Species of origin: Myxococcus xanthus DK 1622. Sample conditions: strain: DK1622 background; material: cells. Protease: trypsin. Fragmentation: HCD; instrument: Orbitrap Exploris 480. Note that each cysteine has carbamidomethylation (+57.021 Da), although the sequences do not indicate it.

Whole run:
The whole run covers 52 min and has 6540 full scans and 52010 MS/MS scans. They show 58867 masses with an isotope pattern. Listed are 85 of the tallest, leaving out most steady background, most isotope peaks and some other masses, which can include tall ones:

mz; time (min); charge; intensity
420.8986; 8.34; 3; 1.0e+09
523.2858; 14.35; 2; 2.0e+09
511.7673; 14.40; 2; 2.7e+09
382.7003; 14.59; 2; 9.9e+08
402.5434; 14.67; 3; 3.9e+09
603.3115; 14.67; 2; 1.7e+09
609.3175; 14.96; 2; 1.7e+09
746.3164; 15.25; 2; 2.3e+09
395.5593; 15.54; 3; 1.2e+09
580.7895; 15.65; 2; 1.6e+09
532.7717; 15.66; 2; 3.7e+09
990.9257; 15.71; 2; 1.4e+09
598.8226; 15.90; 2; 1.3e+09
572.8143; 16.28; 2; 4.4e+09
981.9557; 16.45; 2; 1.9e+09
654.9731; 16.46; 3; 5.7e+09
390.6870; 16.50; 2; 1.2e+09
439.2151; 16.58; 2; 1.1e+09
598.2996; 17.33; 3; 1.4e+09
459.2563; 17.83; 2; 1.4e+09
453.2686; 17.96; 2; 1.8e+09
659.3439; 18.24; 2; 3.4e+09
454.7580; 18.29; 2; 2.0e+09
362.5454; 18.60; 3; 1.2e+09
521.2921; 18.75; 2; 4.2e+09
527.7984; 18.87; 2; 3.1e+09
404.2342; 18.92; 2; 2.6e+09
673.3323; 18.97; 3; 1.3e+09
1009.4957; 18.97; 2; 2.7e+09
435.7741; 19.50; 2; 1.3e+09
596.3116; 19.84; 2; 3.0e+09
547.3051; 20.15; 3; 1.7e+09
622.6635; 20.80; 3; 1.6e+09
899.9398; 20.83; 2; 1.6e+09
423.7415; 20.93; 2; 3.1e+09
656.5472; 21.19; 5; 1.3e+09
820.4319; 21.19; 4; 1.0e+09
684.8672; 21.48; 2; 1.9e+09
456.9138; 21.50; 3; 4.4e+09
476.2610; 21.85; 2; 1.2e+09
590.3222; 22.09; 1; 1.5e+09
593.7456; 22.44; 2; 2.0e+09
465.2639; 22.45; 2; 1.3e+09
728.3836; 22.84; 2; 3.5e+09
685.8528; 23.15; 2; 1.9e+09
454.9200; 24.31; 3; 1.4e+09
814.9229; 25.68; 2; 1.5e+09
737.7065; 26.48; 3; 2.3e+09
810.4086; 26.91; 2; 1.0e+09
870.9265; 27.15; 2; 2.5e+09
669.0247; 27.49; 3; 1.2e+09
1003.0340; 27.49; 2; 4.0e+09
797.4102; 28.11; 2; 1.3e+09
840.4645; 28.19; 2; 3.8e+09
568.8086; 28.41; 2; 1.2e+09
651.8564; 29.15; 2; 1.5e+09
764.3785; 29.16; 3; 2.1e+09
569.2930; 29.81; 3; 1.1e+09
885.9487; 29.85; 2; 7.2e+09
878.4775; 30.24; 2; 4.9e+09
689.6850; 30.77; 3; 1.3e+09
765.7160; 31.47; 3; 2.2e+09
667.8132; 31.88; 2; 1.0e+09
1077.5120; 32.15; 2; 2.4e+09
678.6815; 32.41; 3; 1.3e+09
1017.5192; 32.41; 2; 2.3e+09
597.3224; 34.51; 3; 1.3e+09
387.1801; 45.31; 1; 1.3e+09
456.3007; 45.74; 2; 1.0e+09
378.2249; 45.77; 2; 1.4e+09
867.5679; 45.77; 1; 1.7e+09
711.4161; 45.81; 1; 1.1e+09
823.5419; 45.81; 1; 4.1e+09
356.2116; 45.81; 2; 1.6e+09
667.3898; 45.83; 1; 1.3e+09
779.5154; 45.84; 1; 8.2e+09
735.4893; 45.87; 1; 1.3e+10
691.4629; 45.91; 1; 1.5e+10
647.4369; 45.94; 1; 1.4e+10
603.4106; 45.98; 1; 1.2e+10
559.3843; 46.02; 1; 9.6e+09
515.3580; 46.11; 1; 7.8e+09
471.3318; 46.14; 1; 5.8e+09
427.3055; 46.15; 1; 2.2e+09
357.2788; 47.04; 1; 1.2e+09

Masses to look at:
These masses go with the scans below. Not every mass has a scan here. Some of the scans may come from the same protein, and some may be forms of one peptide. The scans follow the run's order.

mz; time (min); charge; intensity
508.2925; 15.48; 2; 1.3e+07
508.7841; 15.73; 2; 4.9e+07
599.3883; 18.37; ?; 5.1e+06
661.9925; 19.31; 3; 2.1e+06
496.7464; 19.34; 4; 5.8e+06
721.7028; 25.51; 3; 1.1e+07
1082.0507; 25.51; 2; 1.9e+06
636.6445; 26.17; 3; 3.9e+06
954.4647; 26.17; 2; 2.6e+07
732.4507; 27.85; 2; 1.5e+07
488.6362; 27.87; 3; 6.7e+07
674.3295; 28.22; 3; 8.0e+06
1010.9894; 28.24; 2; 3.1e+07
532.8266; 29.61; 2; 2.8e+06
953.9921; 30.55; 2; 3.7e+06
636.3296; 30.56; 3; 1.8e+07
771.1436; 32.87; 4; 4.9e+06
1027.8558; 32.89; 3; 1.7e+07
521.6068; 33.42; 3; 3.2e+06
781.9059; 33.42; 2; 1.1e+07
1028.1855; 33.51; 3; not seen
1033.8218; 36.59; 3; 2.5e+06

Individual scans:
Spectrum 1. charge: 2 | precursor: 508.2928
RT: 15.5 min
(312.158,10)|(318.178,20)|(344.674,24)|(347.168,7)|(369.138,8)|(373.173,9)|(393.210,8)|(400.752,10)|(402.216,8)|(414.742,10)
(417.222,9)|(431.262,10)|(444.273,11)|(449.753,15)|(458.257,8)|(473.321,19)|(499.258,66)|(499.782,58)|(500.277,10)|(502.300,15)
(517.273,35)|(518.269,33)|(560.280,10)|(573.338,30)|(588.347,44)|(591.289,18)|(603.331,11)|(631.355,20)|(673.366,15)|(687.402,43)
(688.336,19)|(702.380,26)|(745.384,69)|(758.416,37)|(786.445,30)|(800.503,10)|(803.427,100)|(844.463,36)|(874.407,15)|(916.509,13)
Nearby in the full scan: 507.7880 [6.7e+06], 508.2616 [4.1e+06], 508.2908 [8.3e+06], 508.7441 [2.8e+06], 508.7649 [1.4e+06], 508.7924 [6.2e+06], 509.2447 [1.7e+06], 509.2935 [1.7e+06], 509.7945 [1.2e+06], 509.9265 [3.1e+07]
Best hit: VLTEAAINGK (firm)
From: DNA-directed RNA polymerase subunit beta' (rpoC, Q1D7U2)
Marked peaks: {"y3+": 318.178, "internal-TEAA": 373.173, "y8-H2O++": 393.210, "y8++": 402.216, "y4+": 431.262, "y9-H2O++": 449.753, "prec-NH3++": 499.782, "y5+": 502.300, "y6+": 573.338, "y7+": 702.380, "y8+": 803.427, "y9+": 916.509}

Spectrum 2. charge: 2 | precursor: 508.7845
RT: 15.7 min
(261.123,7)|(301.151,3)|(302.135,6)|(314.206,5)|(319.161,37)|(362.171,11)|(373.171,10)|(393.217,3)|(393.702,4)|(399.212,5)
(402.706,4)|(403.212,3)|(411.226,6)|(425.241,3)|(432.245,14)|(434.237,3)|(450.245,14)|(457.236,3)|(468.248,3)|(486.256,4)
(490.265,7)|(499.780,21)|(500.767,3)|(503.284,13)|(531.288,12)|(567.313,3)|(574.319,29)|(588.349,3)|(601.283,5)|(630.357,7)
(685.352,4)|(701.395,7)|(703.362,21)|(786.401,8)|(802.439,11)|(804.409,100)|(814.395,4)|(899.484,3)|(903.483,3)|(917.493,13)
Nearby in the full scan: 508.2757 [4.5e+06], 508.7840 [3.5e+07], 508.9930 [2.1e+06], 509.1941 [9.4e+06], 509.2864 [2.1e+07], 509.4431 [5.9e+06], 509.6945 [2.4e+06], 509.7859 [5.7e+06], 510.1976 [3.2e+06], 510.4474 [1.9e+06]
Compared with scan 1, the neutral mass is about 0.98 Da heavier. Shifted by that mass: scan 1's y3+ to 319.161, y4+ to 432.245, y5+ to 503.284, y6+ to 574.319, y7+ to 703.362.
Best hit: VLTEAAIN(deam)GK (good)
From: DNA-directed RNA polymerase subunit beta' (rpoC, Q1D7U2)
Marked peaks: {"y3-H2O+": 301.151, "y3-NH3+": 302.135, "b3+": 314.206, "y3+": 319.161, "internal-TEAA": 373.171, "y8-H2O++": 393.702, "y8++": 402.706, "b4-H2O+": 425.241, "y4+": 432.245, "y9-H2O++": 450.245, "y5-NH3+": 486.256, "prec-H2O++": 499.780, "y5+": 503.284, "b6-H2O+": 567.313, "y6+": 574.319, "y7-H2O+": 685.352, "y7+": 703.362, "y8-H2O+": 786.401, "y8+": 804.409, "y9-H2O+": 899.484, "y9+": 917.493}

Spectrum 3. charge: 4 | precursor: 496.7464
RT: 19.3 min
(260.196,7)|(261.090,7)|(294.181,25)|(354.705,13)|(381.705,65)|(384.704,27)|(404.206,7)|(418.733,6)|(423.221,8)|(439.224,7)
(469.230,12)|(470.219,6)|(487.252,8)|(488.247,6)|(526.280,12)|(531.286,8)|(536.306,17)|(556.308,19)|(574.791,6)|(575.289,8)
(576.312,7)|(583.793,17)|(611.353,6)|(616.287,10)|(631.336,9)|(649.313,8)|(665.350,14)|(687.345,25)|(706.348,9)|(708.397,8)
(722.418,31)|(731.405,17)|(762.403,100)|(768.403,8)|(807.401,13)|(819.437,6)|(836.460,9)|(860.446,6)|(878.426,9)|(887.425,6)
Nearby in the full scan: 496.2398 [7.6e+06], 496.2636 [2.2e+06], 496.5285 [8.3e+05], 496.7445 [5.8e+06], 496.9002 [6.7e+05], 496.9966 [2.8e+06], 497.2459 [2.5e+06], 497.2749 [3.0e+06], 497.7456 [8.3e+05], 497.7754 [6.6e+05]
Best hit: VKAGEAMMDGSANPHDILK (good)
From: DNA-directed RNA polymerase subunit beta' (rpoC, Q1D7U2)
Marked peaks: {"y2+": 260.196, "y7++": 418.733, "y10++": 526.280, "b6+": 556.308, "y11-H2O++": 574.791, "y11-H2O++ iso1": 575.289, "internal-PHDIL": 576.312, "y11++": 583.793, "y12++": 649.313, "b7+": 687.345, "y6+": 722.418, "y7-NH3+": 819.437, "y7+": 836.460}
Further peaks fit a co-eluting peptide: NDPELEFK/2 at m/z 496.24, with y2+ 294.181, y3+ 423.221, y4+ 536.306, y5+ 665.350, y6+ 762.403

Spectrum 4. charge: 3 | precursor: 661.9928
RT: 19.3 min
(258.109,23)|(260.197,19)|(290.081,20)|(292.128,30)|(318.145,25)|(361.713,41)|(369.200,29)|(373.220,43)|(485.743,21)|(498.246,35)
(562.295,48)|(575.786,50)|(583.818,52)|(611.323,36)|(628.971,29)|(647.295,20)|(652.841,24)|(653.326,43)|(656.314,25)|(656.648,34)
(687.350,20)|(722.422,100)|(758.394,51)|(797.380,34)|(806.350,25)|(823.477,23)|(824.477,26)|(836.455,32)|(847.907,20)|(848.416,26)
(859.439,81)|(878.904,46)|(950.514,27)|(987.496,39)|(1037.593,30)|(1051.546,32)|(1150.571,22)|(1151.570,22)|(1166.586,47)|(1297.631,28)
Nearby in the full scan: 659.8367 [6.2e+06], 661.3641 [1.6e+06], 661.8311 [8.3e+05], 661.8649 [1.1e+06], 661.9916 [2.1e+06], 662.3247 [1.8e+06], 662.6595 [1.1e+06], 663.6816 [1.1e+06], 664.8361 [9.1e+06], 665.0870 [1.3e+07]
Same neutral mass as scan 3, at another charge and at about the same time. Recurring here: scan 3's b7+, y2+, y6+ and y7+.
Best hit: VKAGEAMMDGSANPHDILK (good)
From: DNA-directed RNA polymerase subunit beta' (rpoC, Q1D7U2)
Marked peaks: {"internal-AGE": 258.109, "y2+": 260.197, "y6++": 361.713, "y18+++": 628.971, "prec-NH3+++": 656.314, "prec-NH3+++ iso1": 656.648, "b7+": 687.350, "y6+": 722.422, "b16++": 806.350, "y7+": 836.455, "y17++": 878.904, "y10+": 1051.546, "y11+": 1166.586, "y12+": 1297.631}

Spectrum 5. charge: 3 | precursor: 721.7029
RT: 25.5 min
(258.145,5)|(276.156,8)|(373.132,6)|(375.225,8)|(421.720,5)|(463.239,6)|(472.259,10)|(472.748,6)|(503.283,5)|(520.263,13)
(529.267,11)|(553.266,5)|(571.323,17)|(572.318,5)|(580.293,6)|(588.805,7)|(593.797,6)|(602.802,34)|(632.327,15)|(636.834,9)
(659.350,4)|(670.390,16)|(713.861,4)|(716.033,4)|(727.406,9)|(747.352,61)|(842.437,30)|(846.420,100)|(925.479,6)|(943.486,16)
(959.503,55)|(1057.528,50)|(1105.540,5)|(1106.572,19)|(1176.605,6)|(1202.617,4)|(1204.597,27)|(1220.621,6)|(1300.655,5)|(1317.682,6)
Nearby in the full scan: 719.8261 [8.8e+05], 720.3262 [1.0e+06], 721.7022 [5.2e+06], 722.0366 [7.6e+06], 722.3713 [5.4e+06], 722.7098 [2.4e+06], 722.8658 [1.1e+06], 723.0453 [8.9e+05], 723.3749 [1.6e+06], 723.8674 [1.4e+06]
Best hit: VRVTDVGDTNFLVDEQVEK (firm)
From: DNA-directed RNA polymerase subunit beta' (rpoC, Q1D7U2)
Marked peaks: {"y2-H2O+": 258.145, "y2+": 276.156, "y3+": 375.225, "b8++": 421.720, "b9-H2O++": 463.239, "y4+": 503.283, "b10-H2O++": 520.263, "b10++": 529.267, "b5+": 571.323, "b11-H2O++": 593.797, "b11++": 602.802, "y5+": 632.327, "b12++": 659.350, "b6+": 670.390, "prec-NH3+++": 716.033, "b7+": 727.406, "y6+": 747.352, "b8+": 842.437, "y7+": 846.420, "b9-H2O+": 925.479, "b9+": 943.486, "y8+": 959.503, "b10+": 1057.528, "y9+": 1106.572, "a11+": 1176.605, "y10-H2O+": 1202.617, "b11+": 1204.597, "y10+": 1220.621, "b12-NH3+": 1300.655, "b12+": 1317.682}

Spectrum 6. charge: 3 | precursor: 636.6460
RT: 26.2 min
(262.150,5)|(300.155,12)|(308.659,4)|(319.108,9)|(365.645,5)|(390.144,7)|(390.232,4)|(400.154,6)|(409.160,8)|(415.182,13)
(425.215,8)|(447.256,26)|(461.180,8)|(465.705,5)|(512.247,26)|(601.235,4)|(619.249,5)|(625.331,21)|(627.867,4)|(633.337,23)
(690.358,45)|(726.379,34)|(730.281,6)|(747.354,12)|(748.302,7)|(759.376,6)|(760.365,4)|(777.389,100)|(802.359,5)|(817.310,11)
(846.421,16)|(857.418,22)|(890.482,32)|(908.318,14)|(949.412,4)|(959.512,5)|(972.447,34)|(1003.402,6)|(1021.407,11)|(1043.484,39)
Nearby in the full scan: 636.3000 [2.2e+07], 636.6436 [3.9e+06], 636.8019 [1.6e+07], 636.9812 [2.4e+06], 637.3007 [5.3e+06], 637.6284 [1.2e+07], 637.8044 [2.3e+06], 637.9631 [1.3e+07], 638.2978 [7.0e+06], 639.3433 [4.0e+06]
Compared with scan 5, this peptide measures about 255.17 Da lighter. Shared peaks include scan 5's y6+, y7+ and y8+. Shifted by that mass: that scan's b10+ to 802.359 (b8+ here).
Best hit: VTDVGDTNFLVDEQVEK (good)
From: DNA-directed RNA polymerase subunit beta' (rpoC, Q1D7U2)
Marked peaks: {"y6+": 747.354, "b8+": 802.359, "y7+": 846.421, "y8+": 959.512}

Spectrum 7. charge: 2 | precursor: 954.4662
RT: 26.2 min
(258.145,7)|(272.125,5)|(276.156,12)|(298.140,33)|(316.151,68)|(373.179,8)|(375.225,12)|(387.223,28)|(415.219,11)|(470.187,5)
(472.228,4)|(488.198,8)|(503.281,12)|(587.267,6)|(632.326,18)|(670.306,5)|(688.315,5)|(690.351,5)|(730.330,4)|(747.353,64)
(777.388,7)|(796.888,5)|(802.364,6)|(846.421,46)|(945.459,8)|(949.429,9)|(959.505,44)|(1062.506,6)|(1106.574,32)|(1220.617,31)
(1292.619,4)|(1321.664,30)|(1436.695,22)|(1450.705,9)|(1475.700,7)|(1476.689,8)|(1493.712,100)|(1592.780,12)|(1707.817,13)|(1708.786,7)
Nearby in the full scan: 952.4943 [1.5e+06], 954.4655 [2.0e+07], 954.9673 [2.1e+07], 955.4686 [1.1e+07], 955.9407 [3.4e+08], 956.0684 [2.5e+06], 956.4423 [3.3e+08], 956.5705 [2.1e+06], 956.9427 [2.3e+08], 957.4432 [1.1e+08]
The same neutral mass as scan 6, at another charge and at about the same time. Recurring here: that scan's b8+, y6+, y7+ and y8+.
Best hit: VTDVGDTNFLVDEQVEK (firm)
From: DNA-directed RNA polymerase subunit beta' (rpoC, Q1D7U2)
Marked peaks: {"y2-H2O+": 258.145, "internal-DVG": 272.125, "y2+": 276.156, "b3-H2O+": 298.140, "b3+": 316.151, "y3+": 375.225, "a4+": 387.223, "b4+": 415.219, "y4+": 503.281, "b6+": 587.267, "y5+": 632.326, "b7-H2O+": 670.306, "b7+": 688.315, "y6-NH3+": 730.330, "y6+": 747.353, "y14++": 796.888, "b8+": 802.364, "y7+": 846.421, "prec-H2O++": 945.459, "b9+": 949.429, "y8+": 959.505, "b10+": 1062.506, "y9+": 1106.574, "y10+": 1220.617, "y11+": 1321.664, "y12+": 1436.695, "y13-H2O+": 1475.700, "y13-NH3+": 1476.689, "y13+": 1493.712, "y14+": 1592.780, "y15+": 1707.817}

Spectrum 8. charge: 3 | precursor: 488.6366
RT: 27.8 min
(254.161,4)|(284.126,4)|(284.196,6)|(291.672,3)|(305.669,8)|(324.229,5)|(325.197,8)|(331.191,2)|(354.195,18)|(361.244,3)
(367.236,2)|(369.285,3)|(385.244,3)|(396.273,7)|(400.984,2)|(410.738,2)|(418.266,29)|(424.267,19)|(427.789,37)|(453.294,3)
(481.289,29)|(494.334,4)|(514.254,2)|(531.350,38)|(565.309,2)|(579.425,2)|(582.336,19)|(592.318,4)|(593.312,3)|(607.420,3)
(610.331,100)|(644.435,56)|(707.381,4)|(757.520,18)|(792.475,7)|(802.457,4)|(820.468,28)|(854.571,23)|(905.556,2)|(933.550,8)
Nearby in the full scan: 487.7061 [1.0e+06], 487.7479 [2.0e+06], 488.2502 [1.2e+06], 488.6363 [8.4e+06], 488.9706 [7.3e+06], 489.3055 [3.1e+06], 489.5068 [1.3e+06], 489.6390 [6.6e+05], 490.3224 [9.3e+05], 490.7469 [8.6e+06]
Best hit: RPAVGEPLLLGITK (firm)
From: DNA-directed RNA polymerase subunit beta' (rpoC, Q1D7U2)
Marked peaks: {"b2+": 254.161, "internal-GEP": 284.126, "internal-LLG": 284.196, "b6++": 305.669, "internal-PLL": 324.229, "b3+": 325.197, "b7++": 354.195, "y3+": 361.244, "internal-LGIT": 385.244, "a4+": 396.273, "b8++": 410.738, "y4+": 418.266, "b4+": 424.267, "y8++": 427.789, "a5+": 453.294, "b5+": 481.289, "internal-PLLLG": 494.334, "y5+": 531.350, "a6+": 582.336, "b6-H2O+": 592.318, "internal-PLLLGI": 607.420, "b6+": 610.331, "y6+": 644.435, "b7+": 707.381, "y7+": 757.520, "a8+": 792.475, "b8-H2O+": 802.457, "b8+": 820.468, "y8+": 854.571, "a9+": 905.556, "b9+": 933.550}

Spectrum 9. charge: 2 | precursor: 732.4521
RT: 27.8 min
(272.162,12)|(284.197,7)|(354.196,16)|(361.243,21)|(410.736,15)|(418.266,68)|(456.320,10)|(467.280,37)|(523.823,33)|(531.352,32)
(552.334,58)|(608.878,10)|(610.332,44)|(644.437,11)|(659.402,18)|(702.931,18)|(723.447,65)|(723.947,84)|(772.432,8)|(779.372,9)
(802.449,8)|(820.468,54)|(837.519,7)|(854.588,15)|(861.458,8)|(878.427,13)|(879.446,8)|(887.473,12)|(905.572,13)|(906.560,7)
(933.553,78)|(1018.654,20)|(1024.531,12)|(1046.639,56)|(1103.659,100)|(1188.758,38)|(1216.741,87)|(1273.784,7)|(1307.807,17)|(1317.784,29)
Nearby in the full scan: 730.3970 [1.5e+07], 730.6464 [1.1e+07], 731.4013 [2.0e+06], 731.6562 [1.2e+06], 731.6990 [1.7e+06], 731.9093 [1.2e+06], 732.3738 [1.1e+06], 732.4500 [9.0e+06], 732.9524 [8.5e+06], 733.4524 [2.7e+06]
The same neutral mass as scan 8, at another charge and at about the same time. Recurring here: scan 8's b7++, b8+, b8++, b9+, y3+, y4+, y5+ and y6+.
Best hit: RPAVGEPLLLGITK (firm)
From: DNA-directed RNA polymerase subunit beta' (rpoC, Q1D7U2)
Marked peaks: {"internal-GIT": 272.162, "internal-LLG": 284.197, "b7++": 354.196, "y3+": 361.243, "b8++": 410.736, "y4+": 418.266, "b9++": 467.280, "b10++": 523.823, "y5+": 531.352, "b11++": 552.334, "b12++": 608.878, "b6+": 610.332, "y6+": 644.437, "b13++": 659.402, "prec-H2O++": 723.447, "prec-NH3++": 723.947, "b8-H2O+": 802.449, "b8+": 820.468, "b9+": 933.553, "b10+": 1046.639, "b11+": 1103.659, "b12+": 1216.741, "y13+": 1307.807, "b13+": 1317.784}

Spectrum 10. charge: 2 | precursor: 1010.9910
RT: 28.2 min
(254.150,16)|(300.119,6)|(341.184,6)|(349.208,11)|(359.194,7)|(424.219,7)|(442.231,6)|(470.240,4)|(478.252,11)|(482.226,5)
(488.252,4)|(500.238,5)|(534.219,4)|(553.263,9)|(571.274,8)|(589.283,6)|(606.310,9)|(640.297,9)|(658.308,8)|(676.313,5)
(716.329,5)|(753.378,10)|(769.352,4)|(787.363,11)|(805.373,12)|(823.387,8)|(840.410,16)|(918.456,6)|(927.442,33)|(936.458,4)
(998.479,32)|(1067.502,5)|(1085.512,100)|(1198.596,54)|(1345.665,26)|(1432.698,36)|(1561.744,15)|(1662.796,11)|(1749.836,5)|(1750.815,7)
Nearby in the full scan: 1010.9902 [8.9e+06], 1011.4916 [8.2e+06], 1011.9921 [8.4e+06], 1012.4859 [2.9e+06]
Best hit: ASLSTESFISASSFQETTK (firm)
From: DNA-directed RNA polymerase subunit beta' (rpoC, Q1D7U2)
Marked peaks: {"b3-H2O+": 254.150, "b4-H2O+": 341.184, "y3+": 349.208, "b4+": 359.194, "b5-H2O+": 442.231, "y4+": 478.252, "b6-H2O+": 571.274, "b6+": 589.283, "y5+": 606.310, "b7-H2O+": 658.308, "b7+": 676.313, "y6+": 753.378, "b8-H2O+": 805.373, "b8+": 823.387, "y7+": 840.410, "b9-H2O+": 918.456, "y8+": 927.442, "y9+": 998.479, "y10-H2O+": 1067.502, "y10+": 1085.512, "y11+": 1198.596, "y12+": 1345.665, "y13+": 1432.698, "y14+": 1561.744, "y15+": 1662.796}

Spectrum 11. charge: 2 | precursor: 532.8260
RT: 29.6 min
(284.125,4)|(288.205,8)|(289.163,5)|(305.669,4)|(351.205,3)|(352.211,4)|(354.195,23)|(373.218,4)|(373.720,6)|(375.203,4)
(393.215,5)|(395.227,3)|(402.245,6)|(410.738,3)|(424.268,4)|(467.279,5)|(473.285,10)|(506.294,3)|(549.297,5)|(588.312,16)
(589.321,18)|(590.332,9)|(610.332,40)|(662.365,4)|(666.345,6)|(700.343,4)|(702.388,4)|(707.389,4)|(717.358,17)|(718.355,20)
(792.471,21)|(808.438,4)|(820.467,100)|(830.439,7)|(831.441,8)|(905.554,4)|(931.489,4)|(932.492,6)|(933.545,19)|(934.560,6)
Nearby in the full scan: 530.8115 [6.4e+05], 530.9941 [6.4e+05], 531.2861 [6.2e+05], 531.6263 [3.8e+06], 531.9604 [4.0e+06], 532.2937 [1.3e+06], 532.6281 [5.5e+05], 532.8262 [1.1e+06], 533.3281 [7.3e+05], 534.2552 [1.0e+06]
Compared with scan 8, this peptide measures about 399.25 Da lighter. Shared peaks include scan 8's b4+, b6+, b6++, b7+, b7++, b8+, b8++ and b9+.
Best hit: RPAVGEPLLL (good)
From: DNA-directed RNA polymerase subunit beta' (rpoC, Q1D7U2)
Marked peaks: {"internal-GEP": 284.125, "b6++": 305.669, "b7++": 354.195, "b8++": 410.738, "b4+": 424.268, "b9++": 467.279, "b6+": 610.332, "b7+": 707.389, "a8+": 792.471, "b8+": 820.467, "a9+": 905.554, "b9+": 933.545}

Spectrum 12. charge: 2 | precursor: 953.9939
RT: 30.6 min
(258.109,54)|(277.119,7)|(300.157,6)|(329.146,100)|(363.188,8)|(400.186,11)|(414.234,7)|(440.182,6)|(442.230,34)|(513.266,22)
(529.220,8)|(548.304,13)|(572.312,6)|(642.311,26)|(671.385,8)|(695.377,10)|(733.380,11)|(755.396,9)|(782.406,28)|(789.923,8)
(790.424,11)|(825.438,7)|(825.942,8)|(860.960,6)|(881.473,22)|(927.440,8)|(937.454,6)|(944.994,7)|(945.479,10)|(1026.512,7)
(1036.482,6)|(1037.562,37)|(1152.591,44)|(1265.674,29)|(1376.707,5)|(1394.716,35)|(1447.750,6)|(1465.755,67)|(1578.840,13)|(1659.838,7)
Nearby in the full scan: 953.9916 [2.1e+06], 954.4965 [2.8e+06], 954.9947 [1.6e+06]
Best hit: DAAAIAEIDGVVSFGKDTK (firm)
From: DNA-directed RNA polymerase subunit beta' (rpoC, Q1D7U2)
Marked peaks: {"b3+": 258.109, "b4+": 329.146, "y3+": 363.188, "a5+": 414.234, "b5+": 442.230, "b6+": 513.266, "y5+": 548.304, "b7+": 642.311, "y6+": 695.377, "y14++": 733.380, "b8+": 755.396, "y7+": 782.406, "y15++": 789.923, "y15++ iso1": 790.424, "y16++": 825.438, "y16++ iso1": 825.942, "y17++": 860.960, "y8+": 881.473, "b10+": 927.440, "prec-H2O++": 944.994, "prec-NH3++": 945.479, "b11+": 1026.512, "y10+": 1037.562, "y11+": 1152.591, "y12+": 1265.674, "y13-H2O+": 1376.707, "y13+": 1394.716, "y14-H2O+": 1447.750, "y14+": 1465.755, "y15+": 1578.840, "b17+": 1659.838}

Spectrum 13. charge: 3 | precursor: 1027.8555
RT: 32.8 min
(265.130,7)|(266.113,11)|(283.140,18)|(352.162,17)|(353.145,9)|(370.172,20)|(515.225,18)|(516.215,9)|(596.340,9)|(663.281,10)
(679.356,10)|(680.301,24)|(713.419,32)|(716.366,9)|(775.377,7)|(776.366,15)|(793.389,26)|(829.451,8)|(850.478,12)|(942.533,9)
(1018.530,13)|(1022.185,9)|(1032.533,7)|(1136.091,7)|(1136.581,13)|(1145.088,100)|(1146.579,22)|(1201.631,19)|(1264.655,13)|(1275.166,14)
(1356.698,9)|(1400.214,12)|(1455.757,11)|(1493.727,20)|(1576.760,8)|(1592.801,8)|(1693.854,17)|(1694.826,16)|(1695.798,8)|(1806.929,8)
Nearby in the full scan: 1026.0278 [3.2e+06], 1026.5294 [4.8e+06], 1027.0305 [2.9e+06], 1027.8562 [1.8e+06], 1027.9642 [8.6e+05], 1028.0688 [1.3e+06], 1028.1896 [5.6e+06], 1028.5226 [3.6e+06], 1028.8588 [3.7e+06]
Best hit: NPASYFLPQGSIITVNDGDEIHPGEVIAK (good)
From: DNA-directed RNA polymerase subunit beta' (rpoC, Q1D7U2)
Marked peaks: {"b3-H2O+": 265.130, "b3-NH3+": 266.113, "b3+": 283.140, "b4-H2O+": 352.162, "b4-NH3+": 353.145, "b4+": 370.172, "b5-H2O+": 515.225, "internal-PQGSII": 596.340, "b6-NH3+": 663.281, "b6+": 680.301, "y7+": 713.419, "b7-H2O+": 775.377, "b7-NH3+": 776.366, "b7+": 793.389, "y8+": 850.478, "prec-NH3+++": 1022.185, "y20++": 1032.533, "y22-H2O++": 1136.091, "y22-NH3++": 1136.581, "y22++": 1145.088, "y23++": 1201.631, "y12+": 1264.655, "y24++": 1275.166, "y25++": 1356.698, "y26++": 1400.214, "y14+": 1493.727, "y15+": 1592.801, "y16+": 1693.854, "y17+": 1806.929}

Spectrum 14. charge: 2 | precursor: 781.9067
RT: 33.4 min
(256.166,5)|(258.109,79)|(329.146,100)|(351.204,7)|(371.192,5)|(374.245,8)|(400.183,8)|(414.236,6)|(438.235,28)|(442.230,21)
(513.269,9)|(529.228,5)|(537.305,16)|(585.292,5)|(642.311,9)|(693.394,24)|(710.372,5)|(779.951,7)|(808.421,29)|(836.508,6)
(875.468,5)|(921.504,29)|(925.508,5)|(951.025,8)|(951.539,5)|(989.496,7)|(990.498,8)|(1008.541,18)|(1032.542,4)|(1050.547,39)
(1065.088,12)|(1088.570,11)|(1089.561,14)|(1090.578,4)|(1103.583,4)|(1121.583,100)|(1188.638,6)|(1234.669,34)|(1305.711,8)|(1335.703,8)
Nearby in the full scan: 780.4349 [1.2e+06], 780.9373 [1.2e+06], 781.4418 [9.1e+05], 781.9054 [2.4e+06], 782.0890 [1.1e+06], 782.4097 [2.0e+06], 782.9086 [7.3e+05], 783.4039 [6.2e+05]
Compared with scan 12, the neutral mass is about 344.17 Da lighter. Shared peaks include scan 12's b3+, b4+, b5+, b6+ and b7+. Moved by the same mass: that scan's y6+ to 351.204 (y3+ here), y7+ to 438.235 (y4+ here), y8+ to 537.305 (y5+ here), y10+ to 693.394 (y7+ here), y11+ to 808.421 (y8+ here).
Best hit: DAAAIAEIDGVVSFGK (firm)
From: DNA-directed RNA polymerase subunit beta' (rpoC, Q1D7U2)
Marked peaks: {"internal-AAI": 256.166, "b3+": 258.109, "b4+": 329.146, "y3+": 351.204, "internal-DGVV": 371.192, "a5+": 414.236, "y4+": 438.235, "b5+": 442.230, "b6+": 513.269, "y5+": 537.305, "b7+": 642.311, "y7+": 693.394, "y8+": 808.421, "y9+": 921.504, "y10-H2O+": 1032.542, "y10+": 1050.547, "y11-H2O+": 1103.583, "y11+": 1121.583, "y12+": 1234.669, "y13+": 1305.711}

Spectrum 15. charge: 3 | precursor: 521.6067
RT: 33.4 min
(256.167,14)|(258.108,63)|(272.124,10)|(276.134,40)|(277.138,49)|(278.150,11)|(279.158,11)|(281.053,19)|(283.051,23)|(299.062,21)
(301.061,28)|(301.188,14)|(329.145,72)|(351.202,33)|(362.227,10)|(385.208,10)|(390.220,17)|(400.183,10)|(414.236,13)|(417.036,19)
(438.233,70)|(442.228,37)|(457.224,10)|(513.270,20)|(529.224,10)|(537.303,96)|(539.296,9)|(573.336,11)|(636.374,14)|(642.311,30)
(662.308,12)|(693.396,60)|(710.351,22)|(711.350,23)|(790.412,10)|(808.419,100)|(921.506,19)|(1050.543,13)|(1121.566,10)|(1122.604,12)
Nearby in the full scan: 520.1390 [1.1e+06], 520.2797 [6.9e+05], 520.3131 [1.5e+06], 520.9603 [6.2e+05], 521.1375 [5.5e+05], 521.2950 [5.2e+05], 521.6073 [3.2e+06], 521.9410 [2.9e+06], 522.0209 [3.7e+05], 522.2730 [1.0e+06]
Same neutral mass as scan 14, at another charge and at about the same time. Recurring here: that scan's y3+, y4+, y5+, y7+, y8+, y9+, y10+ and y11+.
Best hit: DAAAIAEIDGVVSFGK (firm)
From: DNA-directed RNA polymerase subunit beta' (rpoC, Q1D7U2)
Marked peaks: {"internal-AAI": 256.167, "b3+": 258.108, "internal-DGV": 272.124, "b4+": 329.145, "y3+": 351.202, "internal-AIAE": 385.208, "a5+": 414.236, "y4+": 438.233, "b5+": 442.228, "b6+": 513.270, "y5+": 537.303, "y6+": 636.374, "b7+": 642.311, "y7+": 693.396, "y8-H2O+": 790.412, "y8+": 808.419, "y9+": 921.506, "y10+": 1050.543, "y11+": 1121.566}

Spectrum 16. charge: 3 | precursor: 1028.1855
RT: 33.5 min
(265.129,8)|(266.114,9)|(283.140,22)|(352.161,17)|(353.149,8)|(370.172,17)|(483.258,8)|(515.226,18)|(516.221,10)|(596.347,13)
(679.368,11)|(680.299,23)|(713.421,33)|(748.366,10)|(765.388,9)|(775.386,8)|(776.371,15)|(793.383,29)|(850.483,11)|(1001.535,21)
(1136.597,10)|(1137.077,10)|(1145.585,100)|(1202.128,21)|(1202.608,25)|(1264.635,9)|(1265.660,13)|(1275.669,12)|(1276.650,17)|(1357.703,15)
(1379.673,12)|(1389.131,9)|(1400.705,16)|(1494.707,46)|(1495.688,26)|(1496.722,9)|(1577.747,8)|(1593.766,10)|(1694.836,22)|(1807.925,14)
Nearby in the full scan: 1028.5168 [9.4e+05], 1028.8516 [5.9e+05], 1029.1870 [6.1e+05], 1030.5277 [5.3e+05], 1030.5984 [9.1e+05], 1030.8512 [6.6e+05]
Against scan 13, this peptide measures about 0.99 Da heavier. Recurring here: that scan's b3+, b4+, b6+, b7+, y7+, y8+ and y12+. Moved by the same mass, divided by the ion's charge: scan 13's y14+ to 1494.707, y15+ to 1593.766, y16+ to 1694.836, y17+ to 1807.925, y22++ to 1145.585.
Best hit: NPASYFLPQGSIITVN(deam)DGDEIHPGEVIAK (good)
From: DNA-directed RNA polymerase subunit beta' (rpoC, Q1D7U2)
Marked peaks: {"b3-H2O+": 265.129, "b3-NH3+": 266.114, "b3+": 283.140, "b4-H2O+": 352.161, "b4-NH3+": 353.149, "b4+": 370.172, "internal-PQGSI": 483.258, "b5-H2O+": 515.226, "b6+": 680.299, "y7+": 713.421, "a7+": 765.388, "b7-H2O+": 775.386, "b7-NH3+": 776.371, "b7+": 793.383, "y8+": 850.483, "y22-H2O++": 1136.597, "y22-NH3++": 1137.077, "y22++": 1145.585, "y23++": 1202.128, "y12+": 1264.635, "y24++": 1275.669, "y13+": 1379.673, "y26++": 1400.705, "y14+": 1494.707, "y15+": 1593.766, "y16+": 1694.836, "y17+": 1807.925}

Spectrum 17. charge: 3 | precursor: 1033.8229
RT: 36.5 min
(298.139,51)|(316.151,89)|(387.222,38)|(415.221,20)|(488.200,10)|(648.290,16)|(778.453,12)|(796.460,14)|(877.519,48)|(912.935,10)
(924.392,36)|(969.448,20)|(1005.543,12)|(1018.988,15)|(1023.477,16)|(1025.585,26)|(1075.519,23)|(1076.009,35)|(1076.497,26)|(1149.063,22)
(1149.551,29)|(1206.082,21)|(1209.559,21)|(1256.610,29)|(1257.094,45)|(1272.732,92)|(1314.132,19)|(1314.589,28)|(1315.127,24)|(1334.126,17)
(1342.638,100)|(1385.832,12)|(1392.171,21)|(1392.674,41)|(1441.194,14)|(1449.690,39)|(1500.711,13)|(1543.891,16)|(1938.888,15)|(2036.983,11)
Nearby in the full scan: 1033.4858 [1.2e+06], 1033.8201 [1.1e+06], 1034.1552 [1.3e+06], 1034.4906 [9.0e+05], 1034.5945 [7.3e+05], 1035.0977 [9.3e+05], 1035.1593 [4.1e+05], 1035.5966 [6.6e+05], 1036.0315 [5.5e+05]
Best hit: VTDVGDTNFLVDEQVEKWVFEEENEK as its M+1 isotope (firm)
From: DNA-directed RNA polymerase subunit beta' (rpoC, Q1D7U2)
Marked peaks: {"b3-H2O+": 298.139, "b3+": 316.151, "b4+": 415.221, "y5+": 648.290, "y7+": 924.392, "y15++": 969.448, "y16++": 1018.988, "y8+": 1023.477, "y17++": 1075.519, "y18++": 1149.063, "y19++": 1206.082, "y9+": 1209.559, "y20++": 1256.610, "y21++": 1314.132, "y22-NH3++": 1334.126, "y22++": 1342.638, "y23++": 1392.171, "y23++ iso1": 1392.674, "y24-NH3++": 1441.194, "y24++": 1449.690, "y16+": 2036.983}

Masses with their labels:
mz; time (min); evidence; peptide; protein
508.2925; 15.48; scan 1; VLTEAAINGK; rpoC
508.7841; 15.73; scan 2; VLTEAAIN(deam)GK; rpoC
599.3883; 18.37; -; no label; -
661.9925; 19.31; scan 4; VKAGEAMMDGSANPHDILK; rpoC
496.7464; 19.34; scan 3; VKAGEAMMDGSANPHDILK; rpoC
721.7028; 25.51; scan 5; VRVTDVGDTNFLVDEQVEK; rpoC
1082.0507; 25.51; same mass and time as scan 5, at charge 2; VRVTDVGDTNFLVDEQVEK; rpoC
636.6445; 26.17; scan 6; VTDVGDTNFLVDEQVEK; rpoC
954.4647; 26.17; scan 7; VTDVGDTNFLVDEQVEK; rpoC
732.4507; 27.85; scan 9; RPAVGEPLLLGITK; rpoC
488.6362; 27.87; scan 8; RPAVGEPLLLGITK; rpoC
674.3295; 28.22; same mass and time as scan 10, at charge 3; ASLSTESFISASSFQETTK; rpoC
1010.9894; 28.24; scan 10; ASLSTESFISASSFQETTK; rpoC
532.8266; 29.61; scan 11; RPAVGEPLLL; rpoC
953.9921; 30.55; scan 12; DAAAIAEIDGVVSFGKDTK; rpoC
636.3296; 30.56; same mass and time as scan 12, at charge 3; DAAAIAEIDGVVSFGKDTK; rpoC
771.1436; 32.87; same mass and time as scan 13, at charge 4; NPASYFLPQGSIITVNDGDEIHPGEVIAK; rpoC
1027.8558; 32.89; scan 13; NPASYFLPQGSIITVNDGDEIHPGEVIAK; rpoC
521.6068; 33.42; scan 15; DAAAIAEIDGVVSFGK; rpoC
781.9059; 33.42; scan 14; DAAAIAEIDGVVSFGK; rpoC
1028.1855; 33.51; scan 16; NPASYFLPQGSIITVN(deam)DGDEIHPGEVIAK; rpoC
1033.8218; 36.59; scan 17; VTDVGDTNFLVDEQVEKWVFEEENEK as its M+1 isotope; rpoC

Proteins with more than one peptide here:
- Scans 1, 2, 3, 4, 5, 6, 7, 8, 9, 10, 11, 12, 13, 14, 15, 16 and 17: 11 peptides of DNA-directed RNA polymerase subunit beta' (rpoC, Q1D7U2). These scans cover residues 1081-1109, 1138-1156, 1195-1213, 1255-1282 and 1289-1331 of its 1403 residues.